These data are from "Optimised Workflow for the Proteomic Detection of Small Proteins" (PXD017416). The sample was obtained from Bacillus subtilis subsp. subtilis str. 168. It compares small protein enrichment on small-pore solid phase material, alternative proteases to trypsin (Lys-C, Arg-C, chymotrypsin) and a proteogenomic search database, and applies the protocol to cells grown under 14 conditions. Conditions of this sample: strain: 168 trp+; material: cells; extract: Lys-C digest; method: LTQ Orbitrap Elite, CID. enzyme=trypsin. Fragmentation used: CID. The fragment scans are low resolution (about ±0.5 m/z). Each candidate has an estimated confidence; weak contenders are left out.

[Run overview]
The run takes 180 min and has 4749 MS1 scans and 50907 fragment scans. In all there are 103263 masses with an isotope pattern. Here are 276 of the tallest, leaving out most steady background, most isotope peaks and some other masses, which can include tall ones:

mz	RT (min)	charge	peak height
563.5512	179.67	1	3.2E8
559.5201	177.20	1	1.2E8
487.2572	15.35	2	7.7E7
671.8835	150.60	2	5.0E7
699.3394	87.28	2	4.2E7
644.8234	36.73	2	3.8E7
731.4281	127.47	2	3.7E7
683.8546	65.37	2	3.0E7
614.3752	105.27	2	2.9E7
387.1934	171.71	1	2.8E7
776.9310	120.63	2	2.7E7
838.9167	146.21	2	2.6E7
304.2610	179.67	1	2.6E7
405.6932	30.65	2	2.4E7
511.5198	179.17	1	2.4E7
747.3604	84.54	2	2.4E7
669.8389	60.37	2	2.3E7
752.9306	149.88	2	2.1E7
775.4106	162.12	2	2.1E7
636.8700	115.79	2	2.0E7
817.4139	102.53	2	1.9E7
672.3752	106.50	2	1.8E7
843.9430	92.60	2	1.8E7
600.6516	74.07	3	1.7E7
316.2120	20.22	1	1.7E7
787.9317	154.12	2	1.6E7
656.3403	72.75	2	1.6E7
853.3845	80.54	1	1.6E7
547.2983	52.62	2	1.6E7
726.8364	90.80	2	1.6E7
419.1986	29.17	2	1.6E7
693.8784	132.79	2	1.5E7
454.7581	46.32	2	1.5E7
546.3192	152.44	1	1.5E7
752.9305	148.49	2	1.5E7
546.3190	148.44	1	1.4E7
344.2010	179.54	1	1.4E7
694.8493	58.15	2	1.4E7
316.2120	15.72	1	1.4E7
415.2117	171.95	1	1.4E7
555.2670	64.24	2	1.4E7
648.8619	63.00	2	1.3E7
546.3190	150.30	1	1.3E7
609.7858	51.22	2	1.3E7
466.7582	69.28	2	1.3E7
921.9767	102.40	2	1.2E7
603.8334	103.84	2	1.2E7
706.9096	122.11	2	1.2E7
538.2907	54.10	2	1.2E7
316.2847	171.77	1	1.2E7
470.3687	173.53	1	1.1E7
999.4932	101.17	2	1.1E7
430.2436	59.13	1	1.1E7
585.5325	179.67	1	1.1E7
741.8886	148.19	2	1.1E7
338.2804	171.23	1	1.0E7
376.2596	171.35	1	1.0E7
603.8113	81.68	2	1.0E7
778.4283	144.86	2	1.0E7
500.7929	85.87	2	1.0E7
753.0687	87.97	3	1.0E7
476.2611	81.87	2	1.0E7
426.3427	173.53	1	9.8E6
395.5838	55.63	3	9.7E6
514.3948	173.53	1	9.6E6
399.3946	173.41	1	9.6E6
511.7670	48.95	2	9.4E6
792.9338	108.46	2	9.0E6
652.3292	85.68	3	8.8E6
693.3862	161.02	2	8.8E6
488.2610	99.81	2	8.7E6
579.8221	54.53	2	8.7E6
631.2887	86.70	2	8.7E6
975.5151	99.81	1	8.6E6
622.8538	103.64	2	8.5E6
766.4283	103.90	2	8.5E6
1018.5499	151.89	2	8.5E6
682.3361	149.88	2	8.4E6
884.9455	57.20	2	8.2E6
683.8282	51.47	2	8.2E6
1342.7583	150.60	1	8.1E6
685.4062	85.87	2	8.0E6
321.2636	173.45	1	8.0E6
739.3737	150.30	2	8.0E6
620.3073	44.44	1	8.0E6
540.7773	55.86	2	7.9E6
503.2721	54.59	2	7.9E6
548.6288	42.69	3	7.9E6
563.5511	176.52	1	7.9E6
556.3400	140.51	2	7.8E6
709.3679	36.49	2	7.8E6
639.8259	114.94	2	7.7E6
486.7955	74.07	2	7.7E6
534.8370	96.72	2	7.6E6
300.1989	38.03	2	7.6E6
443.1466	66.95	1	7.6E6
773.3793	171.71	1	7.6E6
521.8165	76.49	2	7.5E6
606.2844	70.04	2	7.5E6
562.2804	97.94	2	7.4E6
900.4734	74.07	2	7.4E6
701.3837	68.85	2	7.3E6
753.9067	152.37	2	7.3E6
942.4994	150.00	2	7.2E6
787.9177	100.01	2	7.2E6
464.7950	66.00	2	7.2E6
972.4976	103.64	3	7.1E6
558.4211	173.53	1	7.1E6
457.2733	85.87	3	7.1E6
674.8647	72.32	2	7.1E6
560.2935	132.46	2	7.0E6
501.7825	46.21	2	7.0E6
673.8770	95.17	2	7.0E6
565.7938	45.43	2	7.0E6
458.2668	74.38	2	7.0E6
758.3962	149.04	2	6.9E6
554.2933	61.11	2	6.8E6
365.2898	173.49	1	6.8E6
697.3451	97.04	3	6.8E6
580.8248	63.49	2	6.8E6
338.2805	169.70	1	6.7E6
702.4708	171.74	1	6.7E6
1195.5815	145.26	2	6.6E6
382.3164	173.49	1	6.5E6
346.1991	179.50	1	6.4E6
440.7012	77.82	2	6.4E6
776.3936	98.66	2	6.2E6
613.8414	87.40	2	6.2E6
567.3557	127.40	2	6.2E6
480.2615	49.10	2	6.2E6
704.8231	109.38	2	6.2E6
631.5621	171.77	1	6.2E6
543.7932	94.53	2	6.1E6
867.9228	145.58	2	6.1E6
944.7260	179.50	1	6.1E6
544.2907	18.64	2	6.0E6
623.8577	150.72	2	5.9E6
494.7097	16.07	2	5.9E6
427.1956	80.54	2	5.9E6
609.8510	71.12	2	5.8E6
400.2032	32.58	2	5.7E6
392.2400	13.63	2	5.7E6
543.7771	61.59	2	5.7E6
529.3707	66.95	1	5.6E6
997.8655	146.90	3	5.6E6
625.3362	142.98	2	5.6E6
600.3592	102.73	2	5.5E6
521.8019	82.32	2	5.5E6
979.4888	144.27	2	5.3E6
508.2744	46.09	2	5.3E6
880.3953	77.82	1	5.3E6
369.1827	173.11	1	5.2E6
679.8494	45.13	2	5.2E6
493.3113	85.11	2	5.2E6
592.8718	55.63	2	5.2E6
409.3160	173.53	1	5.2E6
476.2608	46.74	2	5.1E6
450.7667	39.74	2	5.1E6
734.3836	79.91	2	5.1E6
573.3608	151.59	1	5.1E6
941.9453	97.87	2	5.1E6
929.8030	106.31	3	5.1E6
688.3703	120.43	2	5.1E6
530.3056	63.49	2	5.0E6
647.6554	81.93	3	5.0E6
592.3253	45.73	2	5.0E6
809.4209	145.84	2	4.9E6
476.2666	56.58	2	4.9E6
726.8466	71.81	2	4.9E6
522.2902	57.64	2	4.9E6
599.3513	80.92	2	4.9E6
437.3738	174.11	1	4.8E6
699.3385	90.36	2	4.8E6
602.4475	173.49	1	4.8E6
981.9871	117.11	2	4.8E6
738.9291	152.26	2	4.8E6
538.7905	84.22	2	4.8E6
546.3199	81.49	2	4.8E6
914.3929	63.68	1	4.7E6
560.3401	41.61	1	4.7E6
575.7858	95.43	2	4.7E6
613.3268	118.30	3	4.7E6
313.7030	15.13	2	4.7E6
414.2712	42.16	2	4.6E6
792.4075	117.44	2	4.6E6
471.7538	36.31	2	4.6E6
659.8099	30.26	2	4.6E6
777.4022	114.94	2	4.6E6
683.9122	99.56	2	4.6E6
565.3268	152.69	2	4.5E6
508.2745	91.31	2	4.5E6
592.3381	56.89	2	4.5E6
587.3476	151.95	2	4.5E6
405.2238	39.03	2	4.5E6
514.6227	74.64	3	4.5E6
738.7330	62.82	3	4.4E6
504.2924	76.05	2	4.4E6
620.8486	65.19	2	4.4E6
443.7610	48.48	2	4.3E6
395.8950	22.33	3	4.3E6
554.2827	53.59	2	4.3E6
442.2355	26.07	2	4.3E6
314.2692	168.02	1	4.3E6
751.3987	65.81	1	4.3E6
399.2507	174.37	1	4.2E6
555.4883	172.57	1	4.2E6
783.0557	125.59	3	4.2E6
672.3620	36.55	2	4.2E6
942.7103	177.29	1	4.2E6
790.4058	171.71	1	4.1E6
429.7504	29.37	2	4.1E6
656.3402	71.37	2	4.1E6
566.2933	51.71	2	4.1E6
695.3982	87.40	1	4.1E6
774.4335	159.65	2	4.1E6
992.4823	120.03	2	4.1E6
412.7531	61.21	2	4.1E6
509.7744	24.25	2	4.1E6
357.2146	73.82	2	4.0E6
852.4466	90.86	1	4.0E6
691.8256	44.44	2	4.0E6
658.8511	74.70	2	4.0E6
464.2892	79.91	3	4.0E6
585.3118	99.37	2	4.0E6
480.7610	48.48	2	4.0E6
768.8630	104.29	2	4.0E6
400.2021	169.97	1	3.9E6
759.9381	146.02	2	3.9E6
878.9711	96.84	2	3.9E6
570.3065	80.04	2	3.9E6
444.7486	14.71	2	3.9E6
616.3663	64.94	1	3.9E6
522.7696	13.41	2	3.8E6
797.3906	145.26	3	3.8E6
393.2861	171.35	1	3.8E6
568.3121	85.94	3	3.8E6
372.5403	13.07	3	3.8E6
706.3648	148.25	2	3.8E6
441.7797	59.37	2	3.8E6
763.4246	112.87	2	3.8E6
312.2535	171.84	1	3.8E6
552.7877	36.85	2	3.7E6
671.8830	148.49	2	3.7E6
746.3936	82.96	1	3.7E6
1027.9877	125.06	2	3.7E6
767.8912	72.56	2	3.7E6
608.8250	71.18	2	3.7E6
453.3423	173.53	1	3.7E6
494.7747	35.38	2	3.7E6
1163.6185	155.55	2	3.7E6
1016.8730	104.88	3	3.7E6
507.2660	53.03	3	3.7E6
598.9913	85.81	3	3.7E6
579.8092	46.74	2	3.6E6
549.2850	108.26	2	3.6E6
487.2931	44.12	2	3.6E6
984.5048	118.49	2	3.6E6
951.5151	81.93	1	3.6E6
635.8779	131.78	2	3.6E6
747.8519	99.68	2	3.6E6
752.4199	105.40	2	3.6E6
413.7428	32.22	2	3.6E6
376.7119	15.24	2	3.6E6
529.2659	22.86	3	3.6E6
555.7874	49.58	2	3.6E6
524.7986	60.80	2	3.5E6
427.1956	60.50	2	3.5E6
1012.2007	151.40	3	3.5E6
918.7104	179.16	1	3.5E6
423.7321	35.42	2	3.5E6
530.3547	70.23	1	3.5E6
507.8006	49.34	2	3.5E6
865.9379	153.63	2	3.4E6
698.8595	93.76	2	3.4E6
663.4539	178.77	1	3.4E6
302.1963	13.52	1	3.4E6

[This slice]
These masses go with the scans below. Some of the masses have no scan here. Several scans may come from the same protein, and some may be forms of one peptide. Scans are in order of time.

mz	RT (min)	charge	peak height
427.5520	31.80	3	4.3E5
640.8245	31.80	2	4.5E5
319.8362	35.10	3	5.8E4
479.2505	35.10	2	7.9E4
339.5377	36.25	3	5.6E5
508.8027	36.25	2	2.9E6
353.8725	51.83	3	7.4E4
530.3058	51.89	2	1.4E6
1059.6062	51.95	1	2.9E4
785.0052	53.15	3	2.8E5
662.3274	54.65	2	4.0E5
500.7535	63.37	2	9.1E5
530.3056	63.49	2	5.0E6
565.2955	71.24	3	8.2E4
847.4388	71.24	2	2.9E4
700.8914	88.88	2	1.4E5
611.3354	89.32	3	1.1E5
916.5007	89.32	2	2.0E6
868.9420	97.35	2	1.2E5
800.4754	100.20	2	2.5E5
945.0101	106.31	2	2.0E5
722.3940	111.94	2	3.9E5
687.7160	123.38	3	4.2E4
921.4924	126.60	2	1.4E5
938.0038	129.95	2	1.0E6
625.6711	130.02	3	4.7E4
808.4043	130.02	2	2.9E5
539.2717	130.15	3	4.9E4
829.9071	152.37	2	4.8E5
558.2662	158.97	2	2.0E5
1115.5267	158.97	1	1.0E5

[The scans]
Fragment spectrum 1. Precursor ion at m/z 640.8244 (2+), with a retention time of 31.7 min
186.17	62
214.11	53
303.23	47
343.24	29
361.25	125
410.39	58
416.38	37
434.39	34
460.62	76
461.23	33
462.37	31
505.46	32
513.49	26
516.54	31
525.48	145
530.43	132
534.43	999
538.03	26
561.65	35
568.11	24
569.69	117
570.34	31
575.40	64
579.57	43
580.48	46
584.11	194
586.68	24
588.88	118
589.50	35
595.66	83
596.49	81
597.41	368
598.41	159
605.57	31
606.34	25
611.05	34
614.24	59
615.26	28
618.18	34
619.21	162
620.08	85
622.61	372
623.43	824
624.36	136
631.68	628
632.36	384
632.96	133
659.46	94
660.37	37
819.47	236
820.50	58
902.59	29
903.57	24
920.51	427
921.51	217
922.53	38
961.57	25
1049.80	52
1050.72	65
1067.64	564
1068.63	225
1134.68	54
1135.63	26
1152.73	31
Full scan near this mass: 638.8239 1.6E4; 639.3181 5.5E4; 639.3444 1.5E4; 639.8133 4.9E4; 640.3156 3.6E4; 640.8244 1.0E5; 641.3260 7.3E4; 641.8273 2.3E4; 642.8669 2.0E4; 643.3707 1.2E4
Top hit: NVFTC[Carbamidomethyl]ENIRK
How sure: 0.99
Protein: Isochorismatase (dhbB, P45743)
Labelled peaks: 534.43: y8^2+, 631.68: precursor-H2O^2+, 1067.64: y8, 920.51: y7, 819.47: y6, 1068.63: y8 isotope, 921.51: y7 isotope, 584.11: y9^2+, 525.48: y8-H2O^2+, 530.43: y4, 361.25: b3, 659.46: y5, 186.17: a2, 820.50: y6 isotope, 410.39: y6^2+, 1134.68: b9, 214.11: b2, 303.23: y2, 416.38: y3, 660.37: y5 isotope, 434.39: a4, 343.24: b3-H2O, 902.59: y7-H2O, 1135.63: b9 isotope, 961.57: b8-NH3

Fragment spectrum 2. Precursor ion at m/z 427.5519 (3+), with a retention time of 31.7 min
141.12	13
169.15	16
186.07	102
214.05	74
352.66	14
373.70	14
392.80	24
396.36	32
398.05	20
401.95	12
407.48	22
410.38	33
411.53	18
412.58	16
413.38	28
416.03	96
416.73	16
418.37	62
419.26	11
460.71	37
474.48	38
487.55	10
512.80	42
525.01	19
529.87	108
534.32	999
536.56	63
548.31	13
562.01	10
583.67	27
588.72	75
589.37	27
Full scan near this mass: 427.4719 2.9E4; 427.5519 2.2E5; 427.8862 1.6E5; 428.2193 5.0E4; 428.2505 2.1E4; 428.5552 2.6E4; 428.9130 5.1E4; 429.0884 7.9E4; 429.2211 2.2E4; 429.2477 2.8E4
Same neutral mass as scan 1, in a different charge state and at about the same time. The peaks in common include scan 1's b2, y3, y6^2+, y8^2+ and y9^2+.
Top hit: NVFTC[Carbamidomethyl]ENIRK
How sure: 0.99
Protein: Isochorismatase (dhbB, P45743)
Labelled peaks: 534.32: y8^2+, 529.87: y4, 186.07: a2, 416.03: y3, 214.05: b2, 460.71: y7^2+, 410.38: y6^2+, 583.67: y9^2+

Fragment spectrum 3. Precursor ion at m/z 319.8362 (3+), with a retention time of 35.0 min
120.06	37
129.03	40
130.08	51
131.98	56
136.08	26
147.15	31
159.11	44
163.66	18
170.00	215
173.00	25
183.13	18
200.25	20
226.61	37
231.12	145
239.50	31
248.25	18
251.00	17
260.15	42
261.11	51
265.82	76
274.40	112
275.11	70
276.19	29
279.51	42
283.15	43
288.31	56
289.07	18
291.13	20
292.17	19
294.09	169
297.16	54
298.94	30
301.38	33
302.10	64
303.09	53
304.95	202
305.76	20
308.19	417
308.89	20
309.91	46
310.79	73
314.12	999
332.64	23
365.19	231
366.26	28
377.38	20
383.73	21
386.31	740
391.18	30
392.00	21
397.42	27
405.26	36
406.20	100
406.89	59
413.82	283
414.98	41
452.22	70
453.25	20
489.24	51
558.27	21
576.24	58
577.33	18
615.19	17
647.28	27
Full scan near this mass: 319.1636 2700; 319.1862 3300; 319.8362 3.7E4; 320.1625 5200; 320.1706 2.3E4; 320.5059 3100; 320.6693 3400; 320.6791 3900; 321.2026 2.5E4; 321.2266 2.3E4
Top hit: WRYSAFK
How sure: 0.99
Protein: Isochorismatase (dhbB, P45743)
Labelled peaks: 314.12: precursor-H2O^3+, 386.31: y6^2+, 308.19: y5^2+, 365.19: y3, 294.09: y2, 406.20: b6^2+, 452.22: y4, 120.06: imm. F, 147.15: y1, 366.26: y3 isotope, 136.08: imm. Y, 453.25: y4 isotope

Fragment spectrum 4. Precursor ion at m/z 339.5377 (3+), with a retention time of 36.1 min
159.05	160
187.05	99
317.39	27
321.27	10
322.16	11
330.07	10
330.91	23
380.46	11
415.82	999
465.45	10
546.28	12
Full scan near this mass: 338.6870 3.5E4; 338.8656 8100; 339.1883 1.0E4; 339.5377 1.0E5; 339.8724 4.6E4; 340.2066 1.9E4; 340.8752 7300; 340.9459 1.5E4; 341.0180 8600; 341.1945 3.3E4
Top hit: SVAEEIIKK
How sure: 0.90
Protein: Elongation factor G (fusA, P80868)
Labelled peaks: 415.82: y7^2+, 159.05: a2, 187.05: b2

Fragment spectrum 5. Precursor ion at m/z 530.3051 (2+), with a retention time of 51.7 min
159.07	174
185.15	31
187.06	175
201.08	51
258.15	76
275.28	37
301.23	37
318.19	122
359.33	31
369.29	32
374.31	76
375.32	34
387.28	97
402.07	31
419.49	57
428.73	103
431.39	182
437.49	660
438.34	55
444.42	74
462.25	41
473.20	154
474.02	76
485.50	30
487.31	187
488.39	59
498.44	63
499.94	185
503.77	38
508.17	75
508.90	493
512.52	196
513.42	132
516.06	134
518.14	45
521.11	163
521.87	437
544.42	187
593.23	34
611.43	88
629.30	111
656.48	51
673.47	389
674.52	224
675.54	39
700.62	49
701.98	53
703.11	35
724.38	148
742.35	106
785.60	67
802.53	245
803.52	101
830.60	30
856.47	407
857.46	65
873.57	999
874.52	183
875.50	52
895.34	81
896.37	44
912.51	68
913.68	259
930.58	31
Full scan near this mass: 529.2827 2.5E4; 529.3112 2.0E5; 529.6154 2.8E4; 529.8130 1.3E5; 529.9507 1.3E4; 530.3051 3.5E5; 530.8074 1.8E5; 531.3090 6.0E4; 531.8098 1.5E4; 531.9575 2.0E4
Top hit: SVAEEIIK[Carbamyl]K
How sure: 0.90
Protein: Elongation factor G (fusA, P80868)
Labelled peaks: 873.57: y7, 437.49: y7^2+, 856.47: y7-NH3, 673.47: y5, 913.68: b8, 802.53: y6, 674.52: y5 isotope, 544.42: y4, 874.52: y7 isotope, 431.39: y3, 187.06: b2, 159.07: a2, 724.38: b7-H2O, 516.06: b5, 318.19: y2, 629.30: b6, 742.35: b7, 803.52: y6 isotope, 387.28: b4, 611.43: b6-H2O, 258.15: b3, 857.46: y7-NH3 isotope, 656.48: y5-NH3, 301.23: y2-NH3, 369.29: b4-H2O

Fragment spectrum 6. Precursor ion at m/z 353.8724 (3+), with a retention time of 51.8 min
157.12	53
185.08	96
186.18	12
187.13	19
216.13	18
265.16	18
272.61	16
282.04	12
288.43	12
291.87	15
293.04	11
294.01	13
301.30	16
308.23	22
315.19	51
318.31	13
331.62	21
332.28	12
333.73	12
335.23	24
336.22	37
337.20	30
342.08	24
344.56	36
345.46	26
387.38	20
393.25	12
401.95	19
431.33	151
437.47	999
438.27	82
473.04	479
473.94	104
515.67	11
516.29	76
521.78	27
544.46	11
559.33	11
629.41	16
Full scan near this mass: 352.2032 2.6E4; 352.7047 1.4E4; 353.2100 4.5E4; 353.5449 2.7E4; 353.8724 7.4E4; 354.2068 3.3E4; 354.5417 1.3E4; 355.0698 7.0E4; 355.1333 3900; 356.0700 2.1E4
Same neutral mass as scan 5, in a different charge state and at about the same time. Shared peaks include scan 5's b5, y3 and y7^2+.
Top hit: SVAEEIIK[Carbamyl]K
How sure: 0.80
Runners-up: SVAEEIIKK[Carbamyl] (prob. 0.05)
These differ only in where the modification sits.
Protein: Elongation factor G (fusA, P80868)
Labelled peaks for the leading candidate: 437.47: y7^2+, 431.33: y3, 185.08: b4-H2O^2+, 516.29: b5, 315.19: b6^2+

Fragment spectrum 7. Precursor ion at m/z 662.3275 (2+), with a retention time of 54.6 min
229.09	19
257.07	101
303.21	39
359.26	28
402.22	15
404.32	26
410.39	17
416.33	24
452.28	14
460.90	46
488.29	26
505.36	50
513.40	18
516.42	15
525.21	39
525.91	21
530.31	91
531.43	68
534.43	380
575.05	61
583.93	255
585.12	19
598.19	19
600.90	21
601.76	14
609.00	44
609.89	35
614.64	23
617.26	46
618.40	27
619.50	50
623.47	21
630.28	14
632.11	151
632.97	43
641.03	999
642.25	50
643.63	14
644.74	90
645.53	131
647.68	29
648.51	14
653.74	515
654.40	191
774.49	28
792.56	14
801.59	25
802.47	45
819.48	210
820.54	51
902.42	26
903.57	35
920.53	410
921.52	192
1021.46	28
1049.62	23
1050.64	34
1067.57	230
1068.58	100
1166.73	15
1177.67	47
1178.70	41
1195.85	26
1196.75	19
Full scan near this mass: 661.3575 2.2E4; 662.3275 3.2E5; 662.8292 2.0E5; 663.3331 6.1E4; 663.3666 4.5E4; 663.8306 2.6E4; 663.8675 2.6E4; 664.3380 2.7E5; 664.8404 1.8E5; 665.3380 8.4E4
Compared with scan 1, this peptide measures about 43.01 Da heavier. Recurring here: that scan's y2, y3, y4, y6, y7, y8, y8^2+ and y9^2+. Moved by the same mass: scan 1's b2 to 257.07, b3 to 404.32, b9 to 1177.67.
Top hit: [Carbamyl]-NVFTC[Carbamidomethyl]ENIRK
How sure: 0.90
Protein: Isochorismatase (dhbB, P45743)
Labelled peaks: 653.74: precursor-H2O^2+, 920.53: y7, 534.43: y8^2+, 583.93: y9^2+, 1067.57: y8, 819.48: y6, 921.52: y7 isotope, 257.07: b2, 1068.58: y8 isotope, 530.31: y4, 820.54: y6 isotope, 505.36: b4, 1177.67: b9, 460.90: y7^2+, 802.47: y6-NH3, 1178.70: b9 isotope, 303.21: y2, 903.57: y7-NH3, 1050.64: y8-NH3, 1021.46: b8, 902.42: y7-H2O, 404.32: b3, 488.29: b4-NH3, 801.59: y6-H2O, 416.33: y3, 1049.62: y8-H2O

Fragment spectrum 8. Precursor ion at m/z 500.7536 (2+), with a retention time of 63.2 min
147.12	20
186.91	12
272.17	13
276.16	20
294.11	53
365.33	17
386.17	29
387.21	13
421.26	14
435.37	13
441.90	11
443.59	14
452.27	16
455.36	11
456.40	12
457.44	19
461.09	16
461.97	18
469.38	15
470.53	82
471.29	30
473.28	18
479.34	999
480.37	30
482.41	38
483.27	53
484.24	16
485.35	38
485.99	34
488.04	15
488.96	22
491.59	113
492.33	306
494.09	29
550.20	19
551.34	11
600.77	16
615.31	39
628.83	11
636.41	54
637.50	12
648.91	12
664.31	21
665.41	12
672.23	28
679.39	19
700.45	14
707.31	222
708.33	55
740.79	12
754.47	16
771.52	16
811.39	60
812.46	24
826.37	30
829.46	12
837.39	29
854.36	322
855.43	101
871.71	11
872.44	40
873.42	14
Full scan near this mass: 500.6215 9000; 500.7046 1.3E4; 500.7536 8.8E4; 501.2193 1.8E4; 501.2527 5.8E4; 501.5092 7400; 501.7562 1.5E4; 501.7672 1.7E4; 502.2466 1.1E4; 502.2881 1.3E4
Top hit: [Carbamyl]-WRYSAFK
How sure: 0.85
Protein: Isochorismatase (dhbB, P45743)
Labelled peaks: 854.36: b6, 707.31: b5, 491.59: precursor-H2O^2+, 855.43: b6 isotope, 708.33: b5 isotope, 636.41: b4, 294.11: y2, 615.31: y5, 826.37: a6, 386.17: b2, 837.39: b6-NH3, 276.16: y2-H2O, 637.50: b4 isotope

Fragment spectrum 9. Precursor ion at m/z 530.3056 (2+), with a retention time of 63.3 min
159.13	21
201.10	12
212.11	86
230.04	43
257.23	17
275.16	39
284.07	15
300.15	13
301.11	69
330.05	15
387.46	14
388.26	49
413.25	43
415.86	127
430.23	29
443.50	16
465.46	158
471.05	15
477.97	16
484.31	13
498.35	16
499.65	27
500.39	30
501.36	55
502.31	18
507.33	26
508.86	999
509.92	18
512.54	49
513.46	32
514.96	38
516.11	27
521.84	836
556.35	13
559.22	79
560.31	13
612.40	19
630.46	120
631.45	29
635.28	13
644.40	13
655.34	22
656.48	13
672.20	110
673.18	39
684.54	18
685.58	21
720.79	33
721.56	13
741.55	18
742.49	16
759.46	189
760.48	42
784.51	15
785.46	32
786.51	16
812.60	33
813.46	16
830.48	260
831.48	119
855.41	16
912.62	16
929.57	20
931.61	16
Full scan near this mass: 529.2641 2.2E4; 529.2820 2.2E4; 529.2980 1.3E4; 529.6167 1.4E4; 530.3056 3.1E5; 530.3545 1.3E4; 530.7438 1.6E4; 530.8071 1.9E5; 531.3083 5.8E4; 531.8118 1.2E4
Top hit: [Carbamyl]-SVAEEIIKK
How sure: 0.85
Protein: Elongation factor G (fusA, P80868)
Labelled peaks: 830.48: y7, 759.46: y6, 465.46: y8^2+, 415.86: y7^2+, 630.46: y5, 831.48: y7 isotope, 672.20: b6, 212.11: b2-H2O, 559.22: b5, 301.11: b3, 501.36: y4, 388.26: y3, 230.04: b2, 760.48: y6 isotope, 673.18: b6 isotope, 275.16: y2, 812.60: y7-H2O, 785.46: b7, 430.23: b4, 631.45: y5 isotope, 502.31: y4 isotope, 786.51: b7 isotope, 560.31: b5 isotope

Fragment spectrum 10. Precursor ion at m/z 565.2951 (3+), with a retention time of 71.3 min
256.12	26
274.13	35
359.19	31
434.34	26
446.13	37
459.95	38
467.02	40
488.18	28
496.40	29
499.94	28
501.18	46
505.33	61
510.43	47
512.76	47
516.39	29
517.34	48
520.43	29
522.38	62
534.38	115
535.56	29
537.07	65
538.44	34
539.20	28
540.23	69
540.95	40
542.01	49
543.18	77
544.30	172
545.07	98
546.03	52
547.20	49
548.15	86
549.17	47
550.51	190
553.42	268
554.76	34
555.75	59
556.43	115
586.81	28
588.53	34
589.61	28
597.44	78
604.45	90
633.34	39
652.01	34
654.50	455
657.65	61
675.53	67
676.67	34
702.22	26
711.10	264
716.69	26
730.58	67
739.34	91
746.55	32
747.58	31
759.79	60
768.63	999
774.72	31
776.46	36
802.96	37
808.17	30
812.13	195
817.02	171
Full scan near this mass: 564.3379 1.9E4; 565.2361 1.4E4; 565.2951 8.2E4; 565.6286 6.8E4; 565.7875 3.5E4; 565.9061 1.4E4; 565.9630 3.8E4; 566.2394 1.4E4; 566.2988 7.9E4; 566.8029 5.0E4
Top hit: ASDINNFRTAVLMNK
How sure: 0.99
Protein: Uncharacterized protein YtoQ (ytoQ, O34305)
Labelled peaks: 768.63: y13^2+, 654.50: y11^2+, 711.10: y12^2+, 812.13: y14^2+, 604.45: y5, 675.53: y6, 505.33: y4, 776.46: y7, 274.13: b3, 676.67: y6 isotope

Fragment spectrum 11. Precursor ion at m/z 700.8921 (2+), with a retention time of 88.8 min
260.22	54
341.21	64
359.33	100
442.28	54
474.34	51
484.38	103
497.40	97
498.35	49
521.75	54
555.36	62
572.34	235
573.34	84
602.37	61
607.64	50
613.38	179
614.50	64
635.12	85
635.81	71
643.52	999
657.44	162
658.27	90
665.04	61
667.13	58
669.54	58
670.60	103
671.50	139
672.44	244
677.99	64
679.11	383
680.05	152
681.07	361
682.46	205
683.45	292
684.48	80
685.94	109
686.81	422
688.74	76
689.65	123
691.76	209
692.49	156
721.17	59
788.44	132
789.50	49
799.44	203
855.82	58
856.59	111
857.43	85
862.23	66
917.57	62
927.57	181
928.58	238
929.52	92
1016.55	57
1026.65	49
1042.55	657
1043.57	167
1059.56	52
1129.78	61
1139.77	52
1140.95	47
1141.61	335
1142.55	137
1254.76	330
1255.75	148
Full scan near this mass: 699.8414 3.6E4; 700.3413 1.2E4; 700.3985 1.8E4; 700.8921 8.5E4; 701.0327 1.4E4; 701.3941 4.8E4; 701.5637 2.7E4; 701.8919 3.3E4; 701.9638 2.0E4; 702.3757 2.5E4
Top hit: DRLVESVQDVLK
How sure: 0.99
Protein: Beta sliding clamp (dnaN, P05649)
Labelled peaks: 643.52: y11^2+, 1042.55: b9, 1141.61: b10, 1254.76: b11, 683.45: y6-H2O or b6-NH3, 672.44: a6, 691.76: precursor-H2O^2+, 682.46: b6-H2O, 799.44: b7, 927.57: b8, 613.38: b5, 1043.57: b9 isotope, 1255.75: b11 isotope, 1142.55: b10 isotope, 788.44: y7, 484.38: b4, 359.33: y3, 614.50: b5 isotope, 341.21: y3-H2O, 917.57: y8, 602.37: y5, 1129.78: y10, 1016.55: y9, 260.22: y2, 521.75: b9^2+, 474.34: y4, 789.50: y7 isotope

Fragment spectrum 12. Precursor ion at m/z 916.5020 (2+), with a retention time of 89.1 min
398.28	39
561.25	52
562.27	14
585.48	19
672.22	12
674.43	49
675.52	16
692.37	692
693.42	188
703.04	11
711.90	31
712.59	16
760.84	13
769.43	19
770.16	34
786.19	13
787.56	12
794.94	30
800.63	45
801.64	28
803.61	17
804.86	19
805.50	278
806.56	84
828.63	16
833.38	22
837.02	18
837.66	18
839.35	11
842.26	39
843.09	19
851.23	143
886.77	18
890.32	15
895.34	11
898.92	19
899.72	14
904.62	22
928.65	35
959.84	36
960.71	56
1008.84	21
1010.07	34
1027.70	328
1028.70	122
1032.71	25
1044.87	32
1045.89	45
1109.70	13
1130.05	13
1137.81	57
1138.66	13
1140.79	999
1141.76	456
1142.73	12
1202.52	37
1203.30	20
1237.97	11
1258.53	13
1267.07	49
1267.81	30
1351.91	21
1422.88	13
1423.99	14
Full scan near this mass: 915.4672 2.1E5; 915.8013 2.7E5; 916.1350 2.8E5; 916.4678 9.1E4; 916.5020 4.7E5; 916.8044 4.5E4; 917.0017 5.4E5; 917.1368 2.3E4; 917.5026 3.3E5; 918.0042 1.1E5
Top hit: LLTTRSQQVLPNADYL
How sure: 0.99
Protein: Isochorismatase (dhbB, P45743)
Labelled peaks: 1140.79: b10, 692.37: y6, 1141.76: b10 isotope, 1027.70: b9, 805.50: y7, 693.42: y6 isotope, 851.23: b15^2+ or y15-H2O^2+, 1028.70: b9 isotope, 806.56: y7 isotope, 674.43: y6-H2O, 800.63: b7, 928.65: b8, 801.64: b7 isotope, 1032.71: y9, 904.62: y8, 1351.91: b12, 675.52: y6-H2O isotope, 1423.99: b13 isotope, 1422.88: b13

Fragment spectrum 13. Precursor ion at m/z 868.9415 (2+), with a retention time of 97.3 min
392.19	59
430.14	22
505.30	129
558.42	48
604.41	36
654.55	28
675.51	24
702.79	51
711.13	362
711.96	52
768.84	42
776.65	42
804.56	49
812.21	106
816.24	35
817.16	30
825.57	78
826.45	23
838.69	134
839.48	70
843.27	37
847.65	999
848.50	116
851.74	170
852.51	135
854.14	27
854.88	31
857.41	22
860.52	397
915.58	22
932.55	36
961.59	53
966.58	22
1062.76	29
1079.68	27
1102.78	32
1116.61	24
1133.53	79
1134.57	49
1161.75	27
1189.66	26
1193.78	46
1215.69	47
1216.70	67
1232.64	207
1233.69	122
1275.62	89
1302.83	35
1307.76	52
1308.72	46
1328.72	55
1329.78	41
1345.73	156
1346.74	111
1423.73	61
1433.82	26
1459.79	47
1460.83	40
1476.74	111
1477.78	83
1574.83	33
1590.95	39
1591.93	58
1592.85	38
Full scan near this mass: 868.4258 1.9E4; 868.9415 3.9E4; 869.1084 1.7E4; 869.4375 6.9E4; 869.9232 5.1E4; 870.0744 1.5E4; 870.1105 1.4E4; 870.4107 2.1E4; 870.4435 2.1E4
Compared with scan 10, this peptide measures about 43.00 Da heavier. The peaks in common include scan 10's y4, y5, y6, y11^2+, y12^2+ and y14^2+.
Top hit: [Carbamyl]-ASDINNFRTAVLMNK
How sure: 0.85
Protein: Uncharacterized protein YtoQ (ytoQ, O34305)
Labelled peaks: 711.13: y12^2+, 1232.64: b11, 1345.73: b12, 505.30: y4, 1233.69: b11 isotope, 1476.74: b13, 1346.74: b12 isotope, 812.21: y14^2+, 1477.78: b13 isotope, 1133.53: b10, 392.19: y3, 1328.72: b12-NH3, 961.59: b8, 1307.76: y11, 1134.57: b10 isotope, 1459.79: b13-NH3, 1215.69: b11-NH3, 1308.72: y11 isotope, 1193.78: y10, 1329.78: b12-NH3 isotope, 1460.83: b13-NH3 isotope, 932.55: y8, 604.41: y5, 654.55: y11^2+, 1079.68: y9, 1116.61: b10-NH3, 675.51: y6, 430.14: b4, 915.58: y8-NH3

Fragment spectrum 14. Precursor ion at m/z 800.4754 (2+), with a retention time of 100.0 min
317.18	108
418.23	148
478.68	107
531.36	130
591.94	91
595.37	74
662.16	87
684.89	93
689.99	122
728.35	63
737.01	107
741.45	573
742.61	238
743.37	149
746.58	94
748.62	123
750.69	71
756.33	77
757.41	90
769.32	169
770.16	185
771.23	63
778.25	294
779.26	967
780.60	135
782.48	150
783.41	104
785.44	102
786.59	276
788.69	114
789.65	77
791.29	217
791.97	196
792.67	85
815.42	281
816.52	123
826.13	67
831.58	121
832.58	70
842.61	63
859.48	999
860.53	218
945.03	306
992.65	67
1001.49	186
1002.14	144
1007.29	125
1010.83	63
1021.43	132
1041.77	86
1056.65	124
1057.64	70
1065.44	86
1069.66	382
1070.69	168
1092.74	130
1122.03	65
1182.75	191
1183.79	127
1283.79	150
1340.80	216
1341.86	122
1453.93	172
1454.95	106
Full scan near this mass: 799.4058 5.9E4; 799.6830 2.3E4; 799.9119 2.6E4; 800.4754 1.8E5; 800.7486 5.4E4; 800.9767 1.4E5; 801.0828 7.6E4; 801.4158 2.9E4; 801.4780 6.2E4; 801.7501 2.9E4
Top hit: [Carbamyl]-AVSSRTTIPILTGIK
How sure: 0.85
Protein: Beta sliding clamp (dnaN, P05649)
Labelled peaks: 859.48: b8, 741.45: y7, 1069.66: b10, 742.61: y7 isotope, 860.53: b8 isotope, 1340.80: b13, 1182.75: b11, 1453.93: b14, 1070.69: b10 isotope, 1283.79: b12, 418.23: y4, 531.36: y5, 1183.79: b11 isotope, 1056.65: y10, 1341.86: b13 isotope, 317.18: y3, 1454.95: b14 isotope, 591.94: b11^2+, 1057.64: y10 isotope, 728.35: b7-H2O, 842.61: b8-NH3

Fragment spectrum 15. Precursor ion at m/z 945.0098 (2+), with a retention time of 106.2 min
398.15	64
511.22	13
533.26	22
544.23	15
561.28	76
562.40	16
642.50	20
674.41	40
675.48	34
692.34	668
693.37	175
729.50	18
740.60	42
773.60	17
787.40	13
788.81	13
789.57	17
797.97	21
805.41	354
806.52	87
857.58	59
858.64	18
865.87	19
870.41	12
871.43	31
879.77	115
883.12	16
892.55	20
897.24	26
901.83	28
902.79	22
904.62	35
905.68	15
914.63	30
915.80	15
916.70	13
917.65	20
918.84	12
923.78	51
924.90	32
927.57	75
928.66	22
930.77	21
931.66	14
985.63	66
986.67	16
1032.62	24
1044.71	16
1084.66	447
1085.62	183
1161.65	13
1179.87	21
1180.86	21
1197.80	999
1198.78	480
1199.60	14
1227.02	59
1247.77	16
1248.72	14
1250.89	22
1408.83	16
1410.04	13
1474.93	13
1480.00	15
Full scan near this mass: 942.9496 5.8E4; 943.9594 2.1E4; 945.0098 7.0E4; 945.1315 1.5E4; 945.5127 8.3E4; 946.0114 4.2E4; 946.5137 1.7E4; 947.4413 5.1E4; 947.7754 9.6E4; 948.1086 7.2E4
Against scan 12, the neutral mass is about 57.02 Da heavier. Shared peaks include scan 12's y6, y7, y8 and y9. Moved by the same mass: scan 12's b7 to 857.58, b8 to 985.63, b9 to 1084.66, b10 to 1197.80, b12 to 1408.83.
Top hit: [Carbamidomethyl]-LLTTRSQQVLPNADYL
How sure: 0.70
Protein: Isochorismatase (dhbB, P45743), if the peptide is right
Labelled peaks: 1197.80: b10, 692.34: y6, 1198.78: b10 isotope, 1084.66: b9, 805.41: y7, 1085.62: b9 isotope, 693.37: y6 isotope, 879.77: b15^2+, 806.52: y7 isotope, 985.63: b8, 857.58: b7, 740.60: b13^2+, 674.41: y6-H2O, 904.62: y8, 1032.62: y9, 1180.86: b10-NH3, 797.97: b14^2+, 1179.87: b10-H2O, 858.64: b7 isotope, 1408.83: b12, 986.67: b8 isotope, 905.68: y8 isotope

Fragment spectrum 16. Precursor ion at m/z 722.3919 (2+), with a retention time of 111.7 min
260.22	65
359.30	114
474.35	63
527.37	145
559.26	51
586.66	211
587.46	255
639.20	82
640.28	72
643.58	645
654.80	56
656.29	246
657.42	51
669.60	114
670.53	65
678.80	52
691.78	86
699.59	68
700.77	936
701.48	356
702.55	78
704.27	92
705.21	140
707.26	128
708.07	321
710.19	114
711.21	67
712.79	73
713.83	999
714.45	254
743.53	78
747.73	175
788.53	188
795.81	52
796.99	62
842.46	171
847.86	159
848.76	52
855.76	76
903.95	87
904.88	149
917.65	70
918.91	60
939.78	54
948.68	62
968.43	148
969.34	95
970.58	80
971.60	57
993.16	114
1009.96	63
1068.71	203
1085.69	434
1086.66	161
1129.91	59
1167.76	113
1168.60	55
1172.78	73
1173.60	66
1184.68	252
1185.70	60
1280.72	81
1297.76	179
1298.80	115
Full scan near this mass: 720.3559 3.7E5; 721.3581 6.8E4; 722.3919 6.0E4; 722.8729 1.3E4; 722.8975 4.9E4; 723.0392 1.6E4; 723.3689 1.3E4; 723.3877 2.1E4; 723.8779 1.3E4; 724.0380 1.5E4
Compared with scan 11, this peptide measures about 43.00 Da heavier. The peaks in common include scan 11's y2, y3, y4, y7, y8 and y11^2+. Shifted by that mass: that scan's b4 to 527.37, b5 to 656.29, b7 to 842.46, b8 to 970.58, b9 to 1085.69.
Top hit: [Carbamyl]-DRLVESVQDVLK
How sure: 0.75
Protein: Beta sliding clamp (dnaN, P05649), if the peptide is right
Labelled peaks: 713.83: precursor-H2O^2+, 643.58: y11^2+, 1085.69: b9, 701.48: y6, 1184.68: b10, 656.29: b5, 788.53: y7, 1297.76: b11, 842.46: b7, 1086.66: b9 isotope, 527.37: b4, 1298.80: b11 isotope, 359.30: y3, 1280.72: b11-NH3, 970.58: b8, 743.53: b6, 702.55: y6 isotope, 917.65: y8, 260.22: y2, 474.35: y4, 1185.70: b10 isotope, 971.60: b8 isotope, 657.42: b5 isotope

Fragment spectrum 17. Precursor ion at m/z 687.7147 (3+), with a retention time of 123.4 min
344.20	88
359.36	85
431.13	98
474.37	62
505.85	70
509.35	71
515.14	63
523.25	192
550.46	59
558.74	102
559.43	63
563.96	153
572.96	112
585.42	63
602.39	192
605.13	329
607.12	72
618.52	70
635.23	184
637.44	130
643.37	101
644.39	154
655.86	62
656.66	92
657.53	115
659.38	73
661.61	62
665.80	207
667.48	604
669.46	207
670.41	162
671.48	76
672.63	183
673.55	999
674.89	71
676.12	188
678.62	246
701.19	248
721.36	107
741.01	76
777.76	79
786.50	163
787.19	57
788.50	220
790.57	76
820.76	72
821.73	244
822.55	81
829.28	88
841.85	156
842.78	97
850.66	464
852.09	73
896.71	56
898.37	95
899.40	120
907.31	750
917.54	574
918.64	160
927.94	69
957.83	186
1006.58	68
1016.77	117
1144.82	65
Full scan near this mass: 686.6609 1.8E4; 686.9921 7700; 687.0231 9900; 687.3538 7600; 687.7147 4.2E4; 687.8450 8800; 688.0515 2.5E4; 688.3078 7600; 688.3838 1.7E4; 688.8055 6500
Against scan 11, the neutral mass is about 660.35 Da heavier. Shared peaks include that scan's y3, y4, y5, y7, y8 and y9. Shifted by that mass, divided by the ion's charge: scan 11's b4 to 1144.82 (b9 here), b9^2+ to 852.09 (b14^2+ here).
Top hit: FTIQK[Carbamyl]DRLVESVQDVLK
How sure: 0.90
Protein: Beta sliding clamp (dnaN, P05649)
Labelled peaks: 907.31: y15^2+, 917.54: y8, 850.66: y14^2+, 605.13: y15^3+, 701.19: y12^2+, 788.50: y7, 602.39: y5, 523.25: b8^2+, 957.83: y16^2+, 786.50: y13^2+, 918.64: y8 isotope, 644.39: b5-NH3, 563.96: b9-H2O^2+, 637.44: b10^2+, 1016.77: y9, 572.96: b9^2+, 643.37: y11^2+ or b5-H2O, 344.20: b3-H2O, 359.36: y3, 852.09: b14^2+, 1144.82: b9, 585.42: y5-NH3, 474.37: y4

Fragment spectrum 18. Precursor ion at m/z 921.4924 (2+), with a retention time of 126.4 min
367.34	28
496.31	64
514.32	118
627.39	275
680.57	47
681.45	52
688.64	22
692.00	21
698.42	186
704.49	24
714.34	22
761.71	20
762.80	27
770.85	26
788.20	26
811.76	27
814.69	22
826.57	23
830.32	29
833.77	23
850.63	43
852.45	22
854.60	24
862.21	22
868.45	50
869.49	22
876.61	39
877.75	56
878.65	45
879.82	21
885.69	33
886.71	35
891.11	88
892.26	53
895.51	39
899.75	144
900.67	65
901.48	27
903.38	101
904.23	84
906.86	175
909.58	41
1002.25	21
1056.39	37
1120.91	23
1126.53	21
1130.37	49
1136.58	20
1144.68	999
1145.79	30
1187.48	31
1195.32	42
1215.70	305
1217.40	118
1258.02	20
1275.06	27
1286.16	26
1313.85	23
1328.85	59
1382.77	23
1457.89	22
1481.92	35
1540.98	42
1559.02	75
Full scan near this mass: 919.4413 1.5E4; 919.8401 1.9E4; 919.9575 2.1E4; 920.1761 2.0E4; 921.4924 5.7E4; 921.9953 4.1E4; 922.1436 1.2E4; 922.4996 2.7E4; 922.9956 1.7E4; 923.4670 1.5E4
Top hit: [Carbamidomethyl]-IITELAPEDDDLVLTK
How sure: 0.70
Protein: Isochorismatase (dhbB, P45743), if the peptide is right
Labelled peaks: 1144.68: y10, 1215.70: y11, 627.39: b5, 698.42: b6, 514.32: b4, 1559.02: y14, 496.31: b4-H2O, 1328.85: y12, 680.57: b6-H2O, 1540.98: y14-H2O, 1481.92: b13, 1145.79: y10 isotope, 367.34: b3-H2O, 1382.77: b12, 688.64: y6, 1457.89: y13, 1136.58: b10-H2O

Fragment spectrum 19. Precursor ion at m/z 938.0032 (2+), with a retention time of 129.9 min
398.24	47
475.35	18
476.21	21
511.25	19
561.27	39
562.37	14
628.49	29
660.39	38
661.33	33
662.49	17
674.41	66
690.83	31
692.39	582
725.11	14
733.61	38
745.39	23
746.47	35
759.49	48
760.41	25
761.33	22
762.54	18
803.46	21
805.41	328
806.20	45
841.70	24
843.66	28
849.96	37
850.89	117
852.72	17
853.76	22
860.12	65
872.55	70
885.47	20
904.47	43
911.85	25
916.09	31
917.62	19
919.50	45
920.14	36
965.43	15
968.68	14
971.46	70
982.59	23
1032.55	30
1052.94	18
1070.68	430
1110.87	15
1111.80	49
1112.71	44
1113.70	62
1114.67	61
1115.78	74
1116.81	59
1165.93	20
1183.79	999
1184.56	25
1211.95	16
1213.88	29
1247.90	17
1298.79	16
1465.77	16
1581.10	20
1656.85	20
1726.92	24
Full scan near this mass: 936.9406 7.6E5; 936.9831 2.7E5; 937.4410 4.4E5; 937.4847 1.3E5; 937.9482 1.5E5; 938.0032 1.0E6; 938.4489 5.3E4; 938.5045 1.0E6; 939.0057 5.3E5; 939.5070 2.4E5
Relative to scan 12, this peptide measures about 43.00 Da heavier. Shared peaks include scan 12's y6, y7, y8 and y9. Moved by the same mass: scan 12's b8 to 971.46, b9 to 1070.68, b10 to 1183.79.
Top hit: [Carbamyl]-LLTTRSQQVLPNADYL
How sure: 0.90
Protein: Isochorismatase (dhbB, P45743)
Labelled peaks: 1183.79: b10, 692.39: y6, 1070.68: b9, 805.41: y7, 850.89: y15-H2O^2+, 971.46: b8, 674.41: y6-H2O, 860.12: y15^2+, 904.47: y8, 1032.55: y9, 628.49: b5, 1726.92: b15-NH3, 803.46: y14^2+

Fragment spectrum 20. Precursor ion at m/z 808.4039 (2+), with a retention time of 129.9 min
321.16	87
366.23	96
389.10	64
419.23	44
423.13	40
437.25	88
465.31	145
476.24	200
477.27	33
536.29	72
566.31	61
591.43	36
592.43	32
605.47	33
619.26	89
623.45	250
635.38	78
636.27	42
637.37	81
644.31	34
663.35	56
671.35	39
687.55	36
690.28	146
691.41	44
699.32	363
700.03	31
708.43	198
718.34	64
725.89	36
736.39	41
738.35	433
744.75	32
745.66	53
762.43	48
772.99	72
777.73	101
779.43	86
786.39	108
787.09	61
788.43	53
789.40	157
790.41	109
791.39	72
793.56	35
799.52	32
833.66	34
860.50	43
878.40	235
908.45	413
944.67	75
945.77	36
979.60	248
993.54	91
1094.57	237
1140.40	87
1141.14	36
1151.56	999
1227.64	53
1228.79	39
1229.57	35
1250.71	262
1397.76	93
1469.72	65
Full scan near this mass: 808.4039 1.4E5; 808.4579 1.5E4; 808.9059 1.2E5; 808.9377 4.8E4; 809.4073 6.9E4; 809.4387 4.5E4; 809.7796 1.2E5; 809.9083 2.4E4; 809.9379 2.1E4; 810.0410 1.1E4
Top hit: AFFVGDAVADFSLEK
How sure: 0.99
Protein: Isochorismatase (dhbB, P45743)
Labelled peaks: 1151.56: y11, 738.35: y6, 908.45: y8, 699.32: y13^2+, 1250.71: y12, 623.45: y5, 979.60: y9, 1094.57: y10, 878.40: b9, 476.24: y4, 708.43: b7, 789.40: b8-H2O, 690.28: b7-H2O, 465.31: b4, 366.23: b3, 1397.76: y13, 993.54: b10, 619.26: b6-H2O, 437.25: a4, 779.43: a8, 637.37: b6, 772.99: y14^2+, 1469.72: b14, 1227.64: b12, 691.41: b7-H2O isotope, 860.50: b9-H2O, 1228.79: b12 isotope, 477.27: y4 isotope, 799.52: precursor-H2O^2+

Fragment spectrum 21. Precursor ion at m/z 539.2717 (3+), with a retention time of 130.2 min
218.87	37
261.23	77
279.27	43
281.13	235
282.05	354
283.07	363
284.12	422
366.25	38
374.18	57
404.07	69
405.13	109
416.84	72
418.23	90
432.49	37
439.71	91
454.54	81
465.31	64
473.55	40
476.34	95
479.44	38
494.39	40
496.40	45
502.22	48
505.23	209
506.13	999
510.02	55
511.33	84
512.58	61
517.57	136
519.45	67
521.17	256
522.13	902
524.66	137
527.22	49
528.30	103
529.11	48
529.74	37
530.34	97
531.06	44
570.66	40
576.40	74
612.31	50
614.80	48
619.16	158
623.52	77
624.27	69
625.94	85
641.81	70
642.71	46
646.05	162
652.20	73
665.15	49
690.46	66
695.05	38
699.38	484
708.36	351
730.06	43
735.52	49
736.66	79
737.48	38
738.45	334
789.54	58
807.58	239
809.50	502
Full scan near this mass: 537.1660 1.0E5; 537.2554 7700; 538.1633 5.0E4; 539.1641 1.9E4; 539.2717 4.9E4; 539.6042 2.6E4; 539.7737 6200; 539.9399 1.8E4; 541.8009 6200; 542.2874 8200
The same neutral mass as scan 20, at another charge and at about the same time. Recurring here: that scan's b3, b4, b7, y4, y5, y6 and y13^2+.
Top hit: AFFVGDAVADFSLEK
How sure: 0.99
Protein: Isochorismatase (dhbB, P45743)
Labelled peaks: 809.50: y7, 699.38: y13^2+, 708.36: b7, 738.45: y6, 807.58: b8, 405.13: y7^2+, 476.34: y4, 439.71: b9^2+, 625.94: y12^2+, 623.52: y5, 576.40: y11^2+, 465.31: b4, 366.25: b3

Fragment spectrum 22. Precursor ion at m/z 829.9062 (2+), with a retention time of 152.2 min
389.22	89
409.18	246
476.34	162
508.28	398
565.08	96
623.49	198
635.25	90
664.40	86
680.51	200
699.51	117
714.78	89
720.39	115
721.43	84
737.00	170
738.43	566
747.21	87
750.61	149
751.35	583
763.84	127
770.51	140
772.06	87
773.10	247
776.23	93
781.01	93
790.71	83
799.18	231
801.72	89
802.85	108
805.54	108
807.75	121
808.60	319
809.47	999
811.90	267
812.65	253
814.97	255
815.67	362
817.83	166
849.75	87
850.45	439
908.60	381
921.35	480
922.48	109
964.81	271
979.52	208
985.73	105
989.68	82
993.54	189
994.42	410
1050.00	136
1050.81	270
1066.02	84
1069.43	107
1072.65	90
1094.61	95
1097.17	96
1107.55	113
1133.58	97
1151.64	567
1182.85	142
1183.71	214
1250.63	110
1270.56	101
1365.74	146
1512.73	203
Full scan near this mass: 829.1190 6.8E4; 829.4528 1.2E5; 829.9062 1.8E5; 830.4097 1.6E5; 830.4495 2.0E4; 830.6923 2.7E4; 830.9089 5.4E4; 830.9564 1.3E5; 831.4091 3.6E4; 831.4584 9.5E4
Against scan 21, this peptide measures about 43.00 Da heavier. The peaks in common include that scan's y4, y5, y6, y7 and y13^2+. Moved by the same mass: that scan's b3 to 409.18, b4 to 508.28, b7 to 751.35, b8 to 850.45.
Top hit: [Carbamyl]-AFFVGDAVADFSLEK
How sure: 0.90
Protein: Isochorismatase (dhbB, P45743)
Labelled peaks: 809.47: y7, 751.35: b7, 1151.64: y11, 738.43: y6, 921.35: b9, 850.45: b8, 508.28: b4, 908.60: y8, 773.10: y14^2+, 409.18: b3, 1183.71: b11, 979.52: y9, 1512.73: b14, 623.49: y5, 476.34: y4, 1365.74: b13-H2O, 699.51: y13^2+, 720.39: y6-H2O, 1250.63: y12, 922.48: b9 isotope, 1270.56: b12, 1133.58: y11-H2O, 1094.61: y10, 389.22: y3

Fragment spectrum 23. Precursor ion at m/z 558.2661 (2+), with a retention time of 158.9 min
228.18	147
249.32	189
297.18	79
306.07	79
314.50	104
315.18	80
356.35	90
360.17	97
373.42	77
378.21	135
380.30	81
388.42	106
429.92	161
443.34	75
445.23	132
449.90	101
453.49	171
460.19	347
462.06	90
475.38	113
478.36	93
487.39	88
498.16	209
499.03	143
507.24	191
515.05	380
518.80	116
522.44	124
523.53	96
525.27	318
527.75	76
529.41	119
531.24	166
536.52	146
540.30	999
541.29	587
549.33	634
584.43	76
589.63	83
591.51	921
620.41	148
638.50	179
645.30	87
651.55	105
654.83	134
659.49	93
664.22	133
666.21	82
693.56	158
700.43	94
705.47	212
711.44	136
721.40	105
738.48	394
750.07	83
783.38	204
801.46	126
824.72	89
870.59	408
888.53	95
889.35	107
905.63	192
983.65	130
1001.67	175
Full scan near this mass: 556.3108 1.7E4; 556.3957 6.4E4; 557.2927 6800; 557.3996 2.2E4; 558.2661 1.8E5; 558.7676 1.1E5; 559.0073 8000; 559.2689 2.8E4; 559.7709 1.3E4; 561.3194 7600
Top hit: [Carbamyl]-ALSYLFETE
How sure: 0.90
Protein: Uncharacterized protein YtoQ (ytoQ, O34305)
Labelled peaks: 591.51: b5, 549.33: precursor-H2O^2+, 738.48: b6, 525.27: y4, 249.32: y2, 638.50: y5, 1001.67: y8, 620.41: y5-H2O, 228.18: b2, 378.21: y3, 983.65: y8-H2O, 801.46: y6, 888.53: y7, 478.36: b4, 315.18: b3, 297.18: b3-H2O

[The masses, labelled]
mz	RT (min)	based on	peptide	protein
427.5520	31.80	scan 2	NVFTC[Carbamidomethyl]ENIRK	dhbB
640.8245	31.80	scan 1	NVFTC[Carbamidomethyl]ENIRK	dhbB
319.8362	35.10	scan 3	WRYSAFK	dhbB
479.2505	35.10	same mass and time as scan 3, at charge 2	WRYSAFK	dhbB
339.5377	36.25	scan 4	SVAEEIIKK	fusA
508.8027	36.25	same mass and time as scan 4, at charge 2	SVAEEIIKK	fusA
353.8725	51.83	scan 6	SVAEEIIK[Carbamyl]K (site uncertain)	fusA
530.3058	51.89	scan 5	SVAEEIIK[Carbamyl]K	fusA
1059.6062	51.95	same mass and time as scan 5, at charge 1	SVAEEIIK[Carbamyl]K	fusA
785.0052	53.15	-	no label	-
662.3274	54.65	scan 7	[Carbamyl]-NVFTC[Carbamidomethyl]ENIRK	dhbB
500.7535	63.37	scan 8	[Carbamyl]-WRYSAFK	dhbB
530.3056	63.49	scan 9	[Carbamyl]-SVAEEIIKK	fusA
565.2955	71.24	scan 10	ASDINNFRTAVLMNK	ytoQ
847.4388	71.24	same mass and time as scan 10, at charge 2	ASDINNFRTAVLMNK	ytoQ
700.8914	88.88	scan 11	DRLVESVQDVLK	dnaN
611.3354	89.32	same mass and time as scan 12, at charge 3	LLTTRSQQVLPNADYL	dhbB
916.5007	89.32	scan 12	LLTTRSQQVLPNADYL	dhbB
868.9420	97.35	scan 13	[Carbamyl]-ASDINNFRTAVLMNK	ytoQ
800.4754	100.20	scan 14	[Carbamyl]-AVSSRTTIPILTGIK	dnaN
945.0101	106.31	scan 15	[Carbamidomethyl]-LLTTRSQQVLPNADYL (uncertain)	dhbB, if the peptide is right
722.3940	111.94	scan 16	[Carbamyl]-DRLVESVQDVLK (uncertain)	dnaN, if the peptide is right
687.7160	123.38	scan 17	FTIQK[Carbamyl]DRLVESVQDVLK	dnaN
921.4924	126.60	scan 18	[Carbamidomethyl]-IITELAPEDDDLVLTK (uncertain)	dhbB, if the peptide is right
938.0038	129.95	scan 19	[Carbamyl]-LLTTRSQQVLPNADYL	dhbB
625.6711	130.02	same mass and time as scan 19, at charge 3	[Carbamyl]-LLTTRSQQVLPNADYL	dhbB
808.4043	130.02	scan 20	AFFVGDAVADFSLEK	dhbB
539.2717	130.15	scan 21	AFFVGDAVADFSLEK	dhbB
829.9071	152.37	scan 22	[Carbamyl]-AFFVGDAVADFSLEK	dhbB
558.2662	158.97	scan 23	[Carbamyl]-ALSYLFETE	ytoQ
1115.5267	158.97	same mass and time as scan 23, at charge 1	[Carbamyl]-ALSYLFETE	ytoQ

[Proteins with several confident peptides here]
- Scans 1, 2, 3, 7, 8, 12, 19, 20, 21 and 22: 4 peptides of Isochorismatase (dhbB, P45743). These scans cover residues 124-130, 171-185, 228-237 and 297-312 of its 312 residues. Scans 15 and 18 may belong here too.
- Scans 10, 13 and 23: 2 peptides of Uncharacterized protein YtoQ (ytoQ, O34305). These scans cover residues 63-77 and 140-148 of its 148 residues.
- Scans 11, 14 and 17: 3 peptides of Beta sliding clamp (dnaN, P05649). These scans cover residues 3-34 of its 378 residues. Scan 16 may belong here too.